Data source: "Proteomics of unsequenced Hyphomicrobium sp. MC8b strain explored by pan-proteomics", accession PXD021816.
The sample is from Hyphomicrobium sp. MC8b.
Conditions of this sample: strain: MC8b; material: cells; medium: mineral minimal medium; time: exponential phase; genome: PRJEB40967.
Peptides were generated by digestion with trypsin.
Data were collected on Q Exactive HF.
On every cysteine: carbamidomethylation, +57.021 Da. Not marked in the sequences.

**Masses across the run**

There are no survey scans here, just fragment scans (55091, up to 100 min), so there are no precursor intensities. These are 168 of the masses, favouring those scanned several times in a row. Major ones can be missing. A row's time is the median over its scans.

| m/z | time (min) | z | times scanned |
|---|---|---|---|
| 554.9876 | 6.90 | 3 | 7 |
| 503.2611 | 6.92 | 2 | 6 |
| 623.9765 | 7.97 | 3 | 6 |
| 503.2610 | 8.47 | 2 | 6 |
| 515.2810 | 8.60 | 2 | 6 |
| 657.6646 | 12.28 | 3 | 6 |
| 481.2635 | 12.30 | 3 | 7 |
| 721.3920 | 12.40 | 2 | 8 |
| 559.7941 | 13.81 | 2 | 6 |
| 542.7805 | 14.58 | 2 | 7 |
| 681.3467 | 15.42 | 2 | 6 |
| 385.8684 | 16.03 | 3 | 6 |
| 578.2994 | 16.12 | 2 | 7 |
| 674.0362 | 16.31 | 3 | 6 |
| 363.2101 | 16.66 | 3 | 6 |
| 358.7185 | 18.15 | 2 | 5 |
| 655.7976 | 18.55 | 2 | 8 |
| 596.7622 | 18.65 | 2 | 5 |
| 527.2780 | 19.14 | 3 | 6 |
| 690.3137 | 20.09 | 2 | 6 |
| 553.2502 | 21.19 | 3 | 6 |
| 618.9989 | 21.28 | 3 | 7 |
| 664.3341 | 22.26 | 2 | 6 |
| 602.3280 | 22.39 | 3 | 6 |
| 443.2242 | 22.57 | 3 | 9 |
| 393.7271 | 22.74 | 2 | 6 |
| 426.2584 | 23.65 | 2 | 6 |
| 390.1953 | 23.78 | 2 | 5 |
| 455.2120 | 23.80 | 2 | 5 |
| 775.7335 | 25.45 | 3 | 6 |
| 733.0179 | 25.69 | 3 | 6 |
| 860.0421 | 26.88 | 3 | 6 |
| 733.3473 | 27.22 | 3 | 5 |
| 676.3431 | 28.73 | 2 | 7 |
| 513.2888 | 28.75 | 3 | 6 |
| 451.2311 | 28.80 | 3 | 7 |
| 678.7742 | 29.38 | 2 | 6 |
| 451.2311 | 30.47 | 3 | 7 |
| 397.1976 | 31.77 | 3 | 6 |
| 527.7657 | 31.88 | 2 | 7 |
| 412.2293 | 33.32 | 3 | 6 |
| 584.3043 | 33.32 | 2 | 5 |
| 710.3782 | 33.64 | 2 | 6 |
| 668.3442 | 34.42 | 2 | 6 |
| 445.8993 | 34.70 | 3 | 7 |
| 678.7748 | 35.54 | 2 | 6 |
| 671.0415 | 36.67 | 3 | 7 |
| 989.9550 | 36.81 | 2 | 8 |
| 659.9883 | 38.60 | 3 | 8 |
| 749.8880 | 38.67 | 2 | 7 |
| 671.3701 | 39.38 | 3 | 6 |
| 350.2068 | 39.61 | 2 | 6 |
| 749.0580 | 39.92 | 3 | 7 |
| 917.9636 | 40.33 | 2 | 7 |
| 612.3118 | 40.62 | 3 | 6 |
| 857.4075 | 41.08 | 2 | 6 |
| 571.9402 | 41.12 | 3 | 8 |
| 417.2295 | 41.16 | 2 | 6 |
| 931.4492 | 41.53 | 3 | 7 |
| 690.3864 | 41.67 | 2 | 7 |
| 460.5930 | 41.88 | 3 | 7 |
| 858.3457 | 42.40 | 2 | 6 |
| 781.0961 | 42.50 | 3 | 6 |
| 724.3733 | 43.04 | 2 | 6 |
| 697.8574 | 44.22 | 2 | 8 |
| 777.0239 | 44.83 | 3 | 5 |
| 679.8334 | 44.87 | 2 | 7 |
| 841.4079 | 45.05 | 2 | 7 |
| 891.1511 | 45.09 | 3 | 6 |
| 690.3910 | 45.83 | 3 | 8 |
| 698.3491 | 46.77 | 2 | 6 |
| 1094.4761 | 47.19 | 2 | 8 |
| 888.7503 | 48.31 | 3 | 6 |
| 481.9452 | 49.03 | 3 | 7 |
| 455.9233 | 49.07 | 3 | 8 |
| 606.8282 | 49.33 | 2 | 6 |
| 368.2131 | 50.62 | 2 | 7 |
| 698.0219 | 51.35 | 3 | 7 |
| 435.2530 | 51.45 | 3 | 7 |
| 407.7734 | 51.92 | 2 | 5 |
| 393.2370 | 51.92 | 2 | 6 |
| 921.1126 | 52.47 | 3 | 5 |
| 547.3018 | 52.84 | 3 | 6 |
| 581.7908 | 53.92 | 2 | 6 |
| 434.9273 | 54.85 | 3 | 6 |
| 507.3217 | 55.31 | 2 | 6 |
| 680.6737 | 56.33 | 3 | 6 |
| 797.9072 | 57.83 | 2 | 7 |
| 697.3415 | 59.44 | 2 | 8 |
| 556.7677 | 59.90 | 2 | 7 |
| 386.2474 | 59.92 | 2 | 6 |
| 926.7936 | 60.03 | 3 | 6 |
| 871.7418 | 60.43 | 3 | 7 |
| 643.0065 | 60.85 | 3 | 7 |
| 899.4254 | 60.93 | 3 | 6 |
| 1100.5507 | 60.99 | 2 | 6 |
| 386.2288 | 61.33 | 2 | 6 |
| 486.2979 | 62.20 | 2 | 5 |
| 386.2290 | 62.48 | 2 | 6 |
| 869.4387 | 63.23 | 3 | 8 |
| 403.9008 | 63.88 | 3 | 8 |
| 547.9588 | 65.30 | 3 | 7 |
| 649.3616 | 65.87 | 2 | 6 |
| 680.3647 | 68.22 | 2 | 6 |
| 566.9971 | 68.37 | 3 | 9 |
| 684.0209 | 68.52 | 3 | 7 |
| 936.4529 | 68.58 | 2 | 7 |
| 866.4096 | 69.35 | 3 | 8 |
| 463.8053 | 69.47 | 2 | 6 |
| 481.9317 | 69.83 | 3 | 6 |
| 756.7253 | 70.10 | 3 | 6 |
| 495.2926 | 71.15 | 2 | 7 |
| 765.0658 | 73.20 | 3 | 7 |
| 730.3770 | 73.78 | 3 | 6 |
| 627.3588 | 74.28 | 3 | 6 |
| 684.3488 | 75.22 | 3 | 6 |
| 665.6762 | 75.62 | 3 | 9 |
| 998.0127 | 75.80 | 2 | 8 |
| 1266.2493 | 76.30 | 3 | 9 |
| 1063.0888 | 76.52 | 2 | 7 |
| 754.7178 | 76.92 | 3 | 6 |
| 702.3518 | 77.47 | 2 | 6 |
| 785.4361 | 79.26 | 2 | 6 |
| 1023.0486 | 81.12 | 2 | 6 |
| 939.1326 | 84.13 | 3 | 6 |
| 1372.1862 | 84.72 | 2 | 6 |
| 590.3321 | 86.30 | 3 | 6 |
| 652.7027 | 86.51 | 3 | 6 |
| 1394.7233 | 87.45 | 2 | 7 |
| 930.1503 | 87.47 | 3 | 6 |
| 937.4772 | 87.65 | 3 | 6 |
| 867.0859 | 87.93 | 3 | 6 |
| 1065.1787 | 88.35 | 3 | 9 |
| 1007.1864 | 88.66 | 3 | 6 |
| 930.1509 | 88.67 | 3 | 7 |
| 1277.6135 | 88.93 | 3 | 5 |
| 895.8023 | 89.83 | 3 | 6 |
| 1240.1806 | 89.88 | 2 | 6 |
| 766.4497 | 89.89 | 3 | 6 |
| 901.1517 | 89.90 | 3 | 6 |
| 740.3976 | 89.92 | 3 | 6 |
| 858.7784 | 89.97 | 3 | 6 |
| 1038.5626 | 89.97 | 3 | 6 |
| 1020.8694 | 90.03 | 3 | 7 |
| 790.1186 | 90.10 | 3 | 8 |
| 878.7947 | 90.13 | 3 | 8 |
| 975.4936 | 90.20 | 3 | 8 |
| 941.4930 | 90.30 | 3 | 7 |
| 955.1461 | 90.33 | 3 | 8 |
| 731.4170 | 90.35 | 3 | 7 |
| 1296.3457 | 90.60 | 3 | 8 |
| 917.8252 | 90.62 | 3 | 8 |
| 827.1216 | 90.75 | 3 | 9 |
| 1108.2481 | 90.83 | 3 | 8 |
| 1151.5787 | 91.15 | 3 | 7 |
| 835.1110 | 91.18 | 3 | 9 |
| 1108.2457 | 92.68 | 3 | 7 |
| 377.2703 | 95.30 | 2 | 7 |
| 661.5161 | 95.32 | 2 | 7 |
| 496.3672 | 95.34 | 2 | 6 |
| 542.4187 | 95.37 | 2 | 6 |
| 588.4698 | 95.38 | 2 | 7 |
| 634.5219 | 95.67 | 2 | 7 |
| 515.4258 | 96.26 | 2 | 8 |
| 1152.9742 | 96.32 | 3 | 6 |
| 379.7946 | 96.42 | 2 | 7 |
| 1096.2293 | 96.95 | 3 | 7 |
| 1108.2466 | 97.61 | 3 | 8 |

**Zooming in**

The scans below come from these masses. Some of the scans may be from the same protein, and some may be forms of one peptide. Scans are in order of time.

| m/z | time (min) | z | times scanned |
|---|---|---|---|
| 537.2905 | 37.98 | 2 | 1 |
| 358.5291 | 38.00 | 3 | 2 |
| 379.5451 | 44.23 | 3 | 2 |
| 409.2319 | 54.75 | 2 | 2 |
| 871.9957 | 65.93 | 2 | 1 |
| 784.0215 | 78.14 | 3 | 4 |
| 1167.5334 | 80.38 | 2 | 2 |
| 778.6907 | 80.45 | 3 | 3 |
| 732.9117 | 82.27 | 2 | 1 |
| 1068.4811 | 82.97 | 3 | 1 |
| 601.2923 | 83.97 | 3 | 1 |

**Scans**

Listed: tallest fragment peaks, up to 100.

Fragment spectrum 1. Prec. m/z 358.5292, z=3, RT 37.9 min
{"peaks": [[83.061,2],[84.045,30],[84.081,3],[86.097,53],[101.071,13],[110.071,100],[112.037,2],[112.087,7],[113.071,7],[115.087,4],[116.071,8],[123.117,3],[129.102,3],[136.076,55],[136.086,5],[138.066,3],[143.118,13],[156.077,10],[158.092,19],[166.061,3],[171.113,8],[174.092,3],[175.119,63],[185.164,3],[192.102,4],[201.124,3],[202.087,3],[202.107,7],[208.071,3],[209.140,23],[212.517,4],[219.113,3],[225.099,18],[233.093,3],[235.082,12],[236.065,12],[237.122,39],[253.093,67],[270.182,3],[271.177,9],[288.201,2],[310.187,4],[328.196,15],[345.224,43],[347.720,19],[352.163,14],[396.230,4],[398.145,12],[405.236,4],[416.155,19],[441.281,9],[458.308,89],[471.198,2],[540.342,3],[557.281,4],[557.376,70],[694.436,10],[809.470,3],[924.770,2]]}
Labelled peaks: y1 +R 175.119, y2 +L 288.201, y3 +G 345.224, y4 +L 458.308, y5 +V 557.376, y6 +H 694.436, y6^2+ 347.720, y7 +D 809.470, y7^2+ 405.236, y1-NH3 158.092, y2-NH3 271.177, y3-NH3 328.196, y4-NH3 441.281, y7-H2O^2+ 396.230, a2 237.122, internal LG-CO 143.118, internal LG 171.113, internal DH-CO 225.099, internal DH 253.093, internal VLG 270.182, internal DHV 352.163, internal YDH 416.155, imm L/I 86.097, imm H 110.071, imm R-NH3 112.087, imm Y 136.076
Candidates, best first:
1) TYDHVLGLR, 0.99

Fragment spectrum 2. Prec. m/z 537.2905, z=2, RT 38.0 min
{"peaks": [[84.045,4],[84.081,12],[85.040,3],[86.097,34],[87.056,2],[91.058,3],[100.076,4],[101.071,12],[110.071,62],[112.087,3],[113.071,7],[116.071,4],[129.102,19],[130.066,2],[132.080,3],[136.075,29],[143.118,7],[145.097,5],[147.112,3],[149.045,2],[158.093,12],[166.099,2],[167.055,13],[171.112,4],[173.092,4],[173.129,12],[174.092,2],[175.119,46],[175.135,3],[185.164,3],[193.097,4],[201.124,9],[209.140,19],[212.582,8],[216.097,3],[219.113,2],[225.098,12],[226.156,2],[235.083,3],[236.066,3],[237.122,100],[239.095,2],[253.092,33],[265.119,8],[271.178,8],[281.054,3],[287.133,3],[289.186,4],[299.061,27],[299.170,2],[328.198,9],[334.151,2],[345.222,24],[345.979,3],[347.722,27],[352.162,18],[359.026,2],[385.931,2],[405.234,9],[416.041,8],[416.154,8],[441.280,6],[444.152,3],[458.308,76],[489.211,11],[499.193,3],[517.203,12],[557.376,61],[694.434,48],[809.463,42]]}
Same neutral mass as scan 1, in a different charge state and at about the same time. The peaks in common include scan 1's y1, y3, y4, y5, y6, y6^2+, y7 and y7^2+.
Labelled peaks: y1 +R 175.119, y3 +GL 345.222, y4 +L 458.308, y5 +V 557.376, y6 +H 694.434, y6^2+ 347.722, y7 +D 809.463, y7^2+ 405.234, b2 +TY 265.119, b4 +DH 517.203, y1-NH3 158.093, y2-NH3 271.178, y3-NH3 328.198, y4-NH3 441.280, b4-H2O 499.193, a2 237.122, a4 489.211, internal LG-CO 143.118, internal LG 171.112, internal DH-CO 225.098, internal DH 253.092, internal DHV 352.162, internal YDH 416.154, imm L/I 86.097, imm H 110.071, imm R-NH3 112.087, imm Y 136.075
Candidates, best first:
1) TYDHVLGLR, 0.99

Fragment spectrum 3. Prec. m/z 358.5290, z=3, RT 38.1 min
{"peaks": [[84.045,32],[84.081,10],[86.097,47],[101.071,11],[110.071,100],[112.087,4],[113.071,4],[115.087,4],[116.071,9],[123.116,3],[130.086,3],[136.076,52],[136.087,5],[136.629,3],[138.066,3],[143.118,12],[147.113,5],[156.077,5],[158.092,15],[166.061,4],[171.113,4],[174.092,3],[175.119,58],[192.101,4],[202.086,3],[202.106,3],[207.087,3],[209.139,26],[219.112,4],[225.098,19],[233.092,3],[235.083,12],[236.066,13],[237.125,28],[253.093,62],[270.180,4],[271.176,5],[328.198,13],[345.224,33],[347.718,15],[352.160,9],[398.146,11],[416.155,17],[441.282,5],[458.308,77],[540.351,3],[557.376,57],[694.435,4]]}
Same precursor as scan 1 and at about the same time. Shared peaks include scan 1's y1, y3, y4, y5, y6 and y6^2+.
Labelled peaks: y1 +R 175.119, y3 +GL 345.224, y4 +L 458.308, y5 +V 557.376, y6 +H 694.435, y6^2+ 347.718, y1-NH3 158.092, y2-NH3 271.176, y3-NH3 328.198, y4-NH3 441.282, y5-NH3 540.351, a2 237.125, internal LG-CO 143.118, internal LG 171.113, internal DH-CO 225.098, internal DH 253.093, internal VLG 270.180, internal DHV 352.160, internal YDH 416.155, imm L/I 86.097, imm H 110.071, imm R-NH3 112.087, imm Y 136.076
Candidates, best first:
1) TYDHVLGLR, 0.99

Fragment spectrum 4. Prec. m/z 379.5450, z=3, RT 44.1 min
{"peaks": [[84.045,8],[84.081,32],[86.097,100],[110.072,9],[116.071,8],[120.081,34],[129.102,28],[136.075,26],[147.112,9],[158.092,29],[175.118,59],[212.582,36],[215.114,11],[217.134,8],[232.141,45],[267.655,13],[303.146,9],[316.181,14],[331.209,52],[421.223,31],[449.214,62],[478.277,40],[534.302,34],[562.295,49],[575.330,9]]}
Labelled peaks: y1 +R 175.118, y2 +G 232.141, y3 +V 331.209, y4 +F 478.277, y5 +P 575.330, b3 +YRE 449.214, b4 +L 562.295, y1-NH3 158.092, y2-NH3 215.114, b2-NH3 303.146, a3 421.223, a4 534.302, imm E-H2O 84.045, imm L/I 86.097, imm F 120.081, imm Y 136.075
Candidates, best first:
1) YRELPFVGR, 0.99

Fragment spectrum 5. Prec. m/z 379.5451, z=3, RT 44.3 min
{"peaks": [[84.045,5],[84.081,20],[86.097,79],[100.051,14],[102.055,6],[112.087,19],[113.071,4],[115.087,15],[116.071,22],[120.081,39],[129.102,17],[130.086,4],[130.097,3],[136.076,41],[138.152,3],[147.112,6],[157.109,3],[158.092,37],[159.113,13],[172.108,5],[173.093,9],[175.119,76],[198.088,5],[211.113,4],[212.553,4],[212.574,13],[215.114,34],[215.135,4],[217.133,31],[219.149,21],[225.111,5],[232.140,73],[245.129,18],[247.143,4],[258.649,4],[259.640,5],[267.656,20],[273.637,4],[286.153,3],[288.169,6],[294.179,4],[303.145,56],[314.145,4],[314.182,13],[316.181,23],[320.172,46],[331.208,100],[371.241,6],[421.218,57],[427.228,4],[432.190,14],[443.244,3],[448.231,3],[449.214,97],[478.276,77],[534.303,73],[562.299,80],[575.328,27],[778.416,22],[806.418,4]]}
Same precursor as scan 4 and at about the same time. The peaks in common include that scan's b3, b4, y1, y2, y3, y4 and y5.
Labelled peaks: y1 +R 175.119, y2 +G 232.140, y3 +V 331.208, y4 +F 478.276, y5 +P 575.328, y5^2+ 288.169, b2 +YR 320.172, b3 +E 449.214, b3^2+ 225.111, b4 +L 562.299, b6 +PF 806.418, y1-H2O 157.109, y1-NH3 158.092, y2-NH3 215.114, y3-NH3 314.182, b2-NH3 303.145, b3-NH3 432.190, a3 421.218, a4 534.303, internal PF-CO 217.133, internal FV-CO 219.149, internal PF 245.129, internal FV 247.143, internal RE 286.153, imm E-H2O 84.045, imm L/I 86.097, imm E 102.055, imm R-NH3 112.087, imm F 120.081, imm Y 136.076
Candidates, best first:
1) YRELPFVGR, 0.99

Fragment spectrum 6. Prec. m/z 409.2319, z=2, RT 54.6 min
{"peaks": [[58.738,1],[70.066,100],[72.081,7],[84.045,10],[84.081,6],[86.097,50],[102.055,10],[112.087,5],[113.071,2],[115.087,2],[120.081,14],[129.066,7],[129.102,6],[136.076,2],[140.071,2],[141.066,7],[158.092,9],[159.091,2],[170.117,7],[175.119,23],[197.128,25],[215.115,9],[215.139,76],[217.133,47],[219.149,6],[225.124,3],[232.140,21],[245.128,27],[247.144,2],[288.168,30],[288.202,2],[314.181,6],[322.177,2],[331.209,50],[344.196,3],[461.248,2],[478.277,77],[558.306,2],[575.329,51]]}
Against scan 4, the neutral mass is about 319.16 Da lighter. Shared peaks include scan 4's y1, y2, y3, y4 and y5.
Labelled peaks: y1 +R 175.119, y2 +G 232.140, y3 +V 331.209, y4 +F 478.277, y5 +P 575.329, y5^2+ 288.168, y1-NH3 158.092, y2-NH3 215.115, y3-NH3 314.181, y4-NH3 461.248, y5-NH3 558.306, b2-H2O 225.124, b3-H2O 322.177, a1 102.055, a2 215.139, internal PF-CO 217.133, internal FV-CO 219.149, internal PF 245.128, internal FV 247.144, internal PFV 344.196, imm P 70.066, imm V 72.081, imm E-H2O 84.045, imm L/I 86.097, imm R-NH3 112.087, imm F 120.081
Candidates, best first:
1) ELPFVGR, 0.90

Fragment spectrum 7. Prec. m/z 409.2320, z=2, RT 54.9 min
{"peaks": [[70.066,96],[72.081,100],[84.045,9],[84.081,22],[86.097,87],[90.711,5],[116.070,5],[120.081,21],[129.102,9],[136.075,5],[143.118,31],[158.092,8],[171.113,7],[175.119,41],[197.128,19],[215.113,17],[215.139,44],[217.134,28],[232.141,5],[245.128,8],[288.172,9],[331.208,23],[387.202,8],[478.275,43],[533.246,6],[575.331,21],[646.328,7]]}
The same precursor as scan 6 and at about the same time. Recurring here: that scan's y1, y2, y3, y4, y5 and y5^2+.
Labelled peaks: y1 +R 175.119, y2 +G 232.141, y3 +V 331.208, y4 +F 478.275, y5 +P 575.331, y5^2+ 288.172, y1-NH3 158.092, y2-NH3 215.113, a2 215.139, internal PF-CO 217.134, internal PF 245.128, imm P 70.066, imm V 72.081, imm E-H2O 84.045, imm L/I 86.097, imm F 120.081
Candidates, best first:
1) ELPFVGR, 0.90

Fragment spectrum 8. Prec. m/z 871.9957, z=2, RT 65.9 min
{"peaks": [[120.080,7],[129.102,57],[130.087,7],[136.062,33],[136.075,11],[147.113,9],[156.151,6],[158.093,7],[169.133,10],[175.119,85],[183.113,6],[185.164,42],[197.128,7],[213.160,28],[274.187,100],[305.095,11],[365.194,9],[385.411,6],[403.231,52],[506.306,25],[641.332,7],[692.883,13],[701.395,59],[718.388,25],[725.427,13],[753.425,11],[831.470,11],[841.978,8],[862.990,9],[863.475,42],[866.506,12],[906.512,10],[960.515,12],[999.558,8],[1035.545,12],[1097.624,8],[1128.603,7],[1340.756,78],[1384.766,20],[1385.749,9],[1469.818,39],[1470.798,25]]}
Labelled peaks: y1 +R 175.119, y2 +V 274.187, y3 +E 403.231, y7 906.512, y8 +E 1035.545, y11^2+ +PLR 701.395, b2 +LV 213.160, b11 1340.756, y1-NH3 158.093, y11-NH3 1384.766, y11-NH3^2+ 692.883, a2 185.164, parent-H2O^2+ 862.990, parent-NH3^2+ 863.475, imm F 120.080
Candidates, best first:
1) LVEPLRELFKDEVR, 0.99

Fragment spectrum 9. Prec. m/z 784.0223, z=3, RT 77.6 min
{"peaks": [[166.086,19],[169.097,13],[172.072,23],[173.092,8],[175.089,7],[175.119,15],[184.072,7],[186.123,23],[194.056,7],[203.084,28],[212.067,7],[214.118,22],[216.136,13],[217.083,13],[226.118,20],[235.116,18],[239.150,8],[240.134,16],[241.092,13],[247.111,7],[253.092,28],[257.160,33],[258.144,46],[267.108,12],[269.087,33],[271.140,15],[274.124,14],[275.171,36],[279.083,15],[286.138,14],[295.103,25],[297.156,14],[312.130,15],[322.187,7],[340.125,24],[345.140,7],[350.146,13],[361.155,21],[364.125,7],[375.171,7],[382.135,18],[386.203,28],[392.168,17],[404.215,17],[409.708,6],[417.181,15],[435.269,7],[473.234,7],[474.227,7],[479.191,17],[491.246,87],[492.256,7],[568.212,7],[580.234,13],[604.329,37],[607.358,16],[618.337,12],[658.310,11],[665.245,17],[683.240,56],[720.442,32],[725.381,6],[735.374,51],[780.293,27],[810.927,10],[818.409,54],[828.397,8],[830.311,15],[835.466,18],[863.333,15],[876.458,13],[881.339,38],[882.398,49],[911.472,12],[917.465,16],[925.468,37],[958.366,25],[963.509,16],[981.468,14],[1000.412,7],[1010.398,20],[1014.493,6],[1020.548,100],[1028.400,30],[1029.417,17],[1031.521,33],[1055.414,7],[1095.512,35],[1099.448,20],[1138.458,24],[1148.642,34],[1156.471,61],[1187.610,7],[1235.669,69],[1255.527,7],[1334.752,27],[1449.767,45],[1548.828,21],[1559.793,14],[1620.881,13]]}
Labelled peaks: y4 491.246, b2 +HD 253.092, b3 +E 382.135, b4 +W 568.212, b5 +D 683.240, b6 +F 830.311, b8 +AG 958.366, y3-H2O^2+ 173.092, y4-H2O 473.234, b3-H2O 364.125
Candidates, best first:
1) HDEWDFAGVNVIM[Oxidation]LSEQTDK, 0.75

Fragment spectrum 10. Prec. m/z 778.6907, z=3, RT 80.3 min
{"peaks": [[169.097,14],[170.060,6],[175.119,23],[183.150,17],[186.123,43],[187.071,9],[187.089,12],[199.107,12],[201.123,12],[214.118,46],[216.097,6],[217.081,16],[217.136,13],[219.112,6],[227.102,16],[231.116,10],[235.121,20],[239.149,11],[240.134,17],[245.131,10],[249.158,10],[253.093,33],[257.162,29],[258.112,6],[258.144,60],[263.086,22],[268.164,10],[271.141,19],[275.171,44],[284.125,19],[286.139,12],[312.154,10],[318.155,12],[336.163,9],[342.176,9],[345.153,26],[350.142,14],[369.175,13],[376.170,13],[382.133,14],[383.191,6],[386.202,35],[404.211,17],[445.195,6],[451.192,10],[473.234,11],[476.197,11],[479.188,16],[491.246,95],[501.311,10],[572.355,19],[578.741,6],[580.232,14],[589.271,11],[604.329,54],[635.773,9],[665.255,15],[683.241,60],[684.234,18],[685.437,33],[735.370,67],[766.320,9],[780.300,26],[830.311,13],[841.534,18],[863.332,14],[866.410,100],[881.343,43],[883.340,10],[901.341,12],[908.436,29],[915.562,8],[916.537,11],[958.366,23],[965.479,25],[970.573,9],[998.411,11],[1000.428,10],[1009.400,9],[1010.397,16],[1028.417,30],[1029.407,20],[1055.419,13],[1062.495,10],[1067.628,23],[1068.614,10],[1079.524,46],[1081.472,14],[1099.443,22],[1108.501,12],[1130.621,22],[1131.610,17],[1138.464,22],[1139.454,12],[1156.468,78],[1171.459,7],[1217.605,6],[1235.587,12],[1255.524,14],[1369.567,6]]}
Labelled peaks: y4 491.246, b2 +HD 253.093, b3 +E 382.133, b5 +WD 683.241, b6 +F 830.311, b7 +A 901.341, b8 +G 958.366, b10 +VN 1171.459, b11^2+ +V 635.773, y4-H2O 473.234, y6-H2O^2+ 345.153, b7-H2O 883.340
Candidates, best first:
1) HDEWDFAGVNVIMLSEQTDK, 0.60

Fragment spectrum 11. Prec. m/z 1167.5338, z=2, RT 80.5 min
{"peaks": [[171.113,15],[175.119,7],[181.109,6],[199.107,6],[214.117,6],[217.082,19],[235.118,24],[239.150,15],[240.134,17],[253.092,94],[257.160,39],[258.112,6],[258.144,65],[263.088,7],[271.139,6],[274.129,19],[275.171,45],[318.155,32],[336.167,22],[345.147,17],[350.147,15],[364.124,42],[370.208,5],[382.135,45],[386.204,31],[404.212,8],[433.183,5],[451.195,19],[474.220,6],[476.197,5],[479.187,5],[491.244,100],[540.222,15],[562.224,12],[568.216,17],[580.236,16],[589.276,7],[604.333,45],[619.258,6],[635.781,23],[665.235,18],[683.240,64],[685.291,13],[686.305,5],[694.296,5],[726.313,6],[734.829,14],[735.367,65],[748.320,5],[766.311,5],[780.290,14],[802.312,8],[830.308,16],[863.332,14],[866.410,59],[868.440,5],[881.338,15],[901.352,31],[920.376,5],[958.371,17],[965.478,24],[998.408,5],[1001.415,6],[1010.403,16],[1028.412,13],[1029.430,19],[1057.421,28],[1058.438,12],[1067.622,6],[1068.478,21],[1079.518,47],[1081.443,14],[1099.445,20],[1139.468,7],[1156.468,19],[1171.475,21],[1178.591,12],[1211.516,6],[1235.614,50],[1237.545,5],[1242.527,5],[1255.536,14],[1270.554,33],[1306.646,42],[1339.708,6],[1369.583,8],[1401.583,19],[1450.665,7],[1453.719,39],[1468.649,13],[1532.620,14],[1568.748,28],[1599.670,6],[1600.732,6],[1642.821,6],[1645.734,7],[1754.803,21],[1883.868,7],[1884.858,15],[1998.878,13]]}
Labelled peaks: y4 491.244, b2 +HD 253.092, b3 +E 382.135, b4 +W 568.216, b5 +D 683.240, b6 +F 830.308, b7 +A 901.352, b8 +G 958.371, b9 +V 1057.421, b10 +N 1171.475, b11 +V 1270.554, b11^2+ 635.781, y4-NH3 474.220, b3-H2O 364.124, b5-H2O 665.235, a4 540.222, a6 802.312, internal GVN 271.139, internal GVNV 370.208
Candidates, best first:
1) HDEWDFAGVNVIMLSEQTDK, 0.99

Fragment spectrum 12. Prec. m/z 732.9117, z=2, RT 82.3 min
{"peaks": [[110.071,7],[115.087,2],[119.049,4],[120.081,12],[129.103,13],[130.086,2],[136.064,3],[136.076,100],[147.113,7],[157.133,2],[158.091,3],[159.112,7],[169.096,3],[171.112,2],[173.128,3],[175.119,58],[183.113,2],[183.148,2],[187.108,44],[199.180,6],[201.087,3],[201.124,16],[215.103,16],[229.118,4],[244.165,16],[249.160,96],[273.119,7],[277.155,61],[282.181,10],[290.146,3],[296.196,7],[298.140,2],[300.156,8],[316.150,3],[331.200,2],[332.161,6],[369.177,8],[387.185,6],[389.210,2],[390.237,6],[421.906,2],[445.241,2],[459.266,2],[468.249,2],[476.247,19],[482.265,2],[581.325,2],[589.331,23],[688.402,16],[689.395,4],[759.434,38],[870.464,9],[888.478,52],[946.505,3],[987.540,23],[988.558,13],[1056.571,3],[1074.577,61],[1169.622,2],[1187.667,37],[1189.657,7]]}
Labelled peaks: -
Candidates, best first: not identified

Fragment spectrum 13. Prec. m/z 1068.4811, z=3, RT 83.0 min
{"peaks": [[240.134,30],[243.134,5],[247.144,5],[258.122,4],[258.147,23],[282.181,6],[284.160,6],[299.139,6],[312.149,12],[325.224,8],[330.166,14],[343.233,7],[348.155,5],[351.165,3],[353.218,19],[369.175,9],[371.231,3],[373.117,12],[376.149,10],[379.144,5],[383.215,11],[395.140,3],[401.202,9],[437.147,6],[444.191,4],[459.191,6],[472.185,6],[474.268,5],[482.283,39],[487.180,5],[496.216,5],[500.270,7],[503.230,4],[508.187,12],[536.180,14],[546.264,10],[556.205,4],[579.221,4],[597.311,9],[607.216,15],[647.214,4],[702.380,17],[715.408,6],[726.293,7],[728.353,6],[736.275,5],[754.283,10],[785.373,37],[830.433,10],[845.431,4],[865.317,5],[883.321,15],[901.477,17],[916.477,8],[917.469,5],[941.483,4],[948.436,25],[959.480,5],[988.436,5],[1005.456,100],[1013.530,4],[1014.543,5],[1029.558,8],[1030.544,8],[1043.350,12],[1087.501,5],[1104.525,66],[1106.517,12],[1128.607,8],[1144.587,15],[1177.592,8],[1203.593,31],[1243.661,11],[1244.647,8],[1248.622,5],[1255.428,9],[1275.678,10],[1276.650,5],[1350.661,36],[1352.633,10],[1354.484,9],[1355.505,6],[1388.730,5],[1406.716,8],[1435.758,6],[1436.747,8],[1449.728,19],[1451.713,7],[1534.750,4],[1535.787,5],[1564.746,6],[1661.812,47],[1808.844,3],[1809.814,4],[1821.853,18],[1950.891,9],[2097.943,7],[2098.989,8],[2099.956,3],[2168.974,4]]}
Labelled peaks: y3 +AHR 383.215, y4 +V 482.283, y5 +D 597.311, y6 +M 728.353, y7 +G 785.373, y8 +Y 948.436, y9 +G 1005.456, y9^2+ 503.230, y10 +V 1104.525, y11 +V 1203.593, y12 +F 1350.661, y13 +V 1449.728, y14 +N[Deamidated] 1564.746, y15 +P 1661.812, y16 +C 1821.853, y17 +E 1950.891, y18 +F 2097.943, y19 +A 2168.974, b3 +AVS 258.147, b4 +I 371.231, b5 +E 500.270, y9-NH3 988.436, y10-NH3 1087.501, b3-H2O 240.134, b4-H2O 353.218, a4 343.233, internal IE 243.134, internal VF 247.144, internal SIE 330.166, internal AFE 348.155, internal CPN[Deamidated] 373.117, internal PDY 376.149, internal CAF 379.144, internal YCA 395.140, internal FEC 437.147, internal CPN[Deamidated]V 472.185, internal CAFE 508.187, internal PDYC 536.180, internal PDYCA 607.216, internal PDYCAF 754.283
Candidates, best first:
1) AVSIEPDYCAFECPN[Deamidated]VFVVGYGMDVAHR, 0.98

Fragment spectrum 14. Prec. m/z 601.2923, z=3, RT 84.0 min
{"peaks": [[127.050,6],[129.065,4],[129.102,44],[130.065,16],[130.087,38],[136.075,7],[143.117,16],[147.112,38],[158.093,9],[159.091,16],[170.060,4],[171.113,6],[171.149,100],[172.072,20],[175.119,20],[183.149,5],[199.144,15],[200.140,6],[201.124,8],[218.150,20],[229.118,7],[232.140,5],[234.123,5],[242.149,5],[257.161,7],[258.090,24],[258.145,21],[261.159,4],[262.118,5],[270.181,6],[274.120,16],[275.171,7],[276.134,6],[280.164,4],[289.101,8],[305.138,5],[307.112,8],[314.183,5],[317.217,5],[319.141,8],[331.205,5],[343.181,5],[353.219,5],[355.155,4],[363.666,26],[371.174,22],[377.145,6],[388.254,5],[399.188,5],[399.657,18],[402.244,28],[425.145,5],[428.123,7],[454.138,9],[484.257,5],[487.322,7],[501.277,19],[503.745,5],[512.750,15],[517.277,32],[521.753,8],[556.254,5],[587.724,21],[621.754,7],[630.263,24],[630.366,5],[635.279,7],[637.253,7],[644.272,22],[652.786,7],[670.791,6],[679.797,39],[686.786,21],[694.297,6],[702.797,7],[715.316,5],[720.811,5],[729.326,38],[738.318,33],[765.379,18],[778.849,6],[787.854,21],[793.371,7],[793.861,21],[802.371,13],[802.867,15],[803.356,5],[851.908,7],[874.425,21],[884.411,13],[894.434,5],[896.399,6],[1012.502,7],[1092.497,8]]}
Labelled peaks: -
Candidates, best first: no reliable match

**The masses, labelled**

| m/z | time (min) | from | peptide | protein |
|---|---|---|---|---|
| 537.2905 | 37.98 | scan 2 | TYDHVLGLR | guaA |
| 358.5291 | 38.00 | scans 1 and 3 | TYDHVLGLR | guaA |
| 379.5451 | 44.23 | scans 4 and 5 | YRELPFVGR | Hypoxanthine phosphoribosyltransferase (A0A1I7NQ66) |
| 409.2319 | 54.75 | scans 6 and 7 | ELPFVGR | Hypoxanthine phosphoribosyltransferase (A0A1I7NQ66) |
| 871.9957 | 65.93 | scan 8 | LVEPLRELFKDEVR | guaA |
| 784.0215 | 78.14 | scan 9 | HDEWDFAGVNVIM[Oxidation]LSEQTDK (uncertain) | - |
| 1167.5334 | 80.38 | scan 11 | HDEWDFAGVNVIMLSEQTDK | - |
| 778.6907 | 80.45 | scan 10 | HDEWDFAGVNVIMLSEQTDK (uncertain) | - |
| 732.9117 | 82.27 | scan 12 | no label | - |
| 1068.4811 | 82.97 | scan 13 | AVSIEPDYCAFECPN[Deamidated]VFVVGYGMDVAHR | Hypoxanthine phosphoribosyltransferase (A0A1I7NQ66) |
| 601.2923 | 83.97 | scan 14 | no label | - |

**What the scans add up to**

- Scans 1, 2, 3 and 8: 2 peptides of GMP synthase [glutamine-hydrolyzing] (guaA, A0A1I7NJM1, Hyphomicrobium facile). These scans cover residues 362-375 and 455-463 of its 515 residues.
- Scans 4, 5, 6, 7 and 13: 3 peptides of Hypoxanthine phosphoribosyltransferase (SAMN04488557_2745, A0A1I7NQ66, Hyphomicrobium facile). These scans cover residues 141-177 of its 180 residues.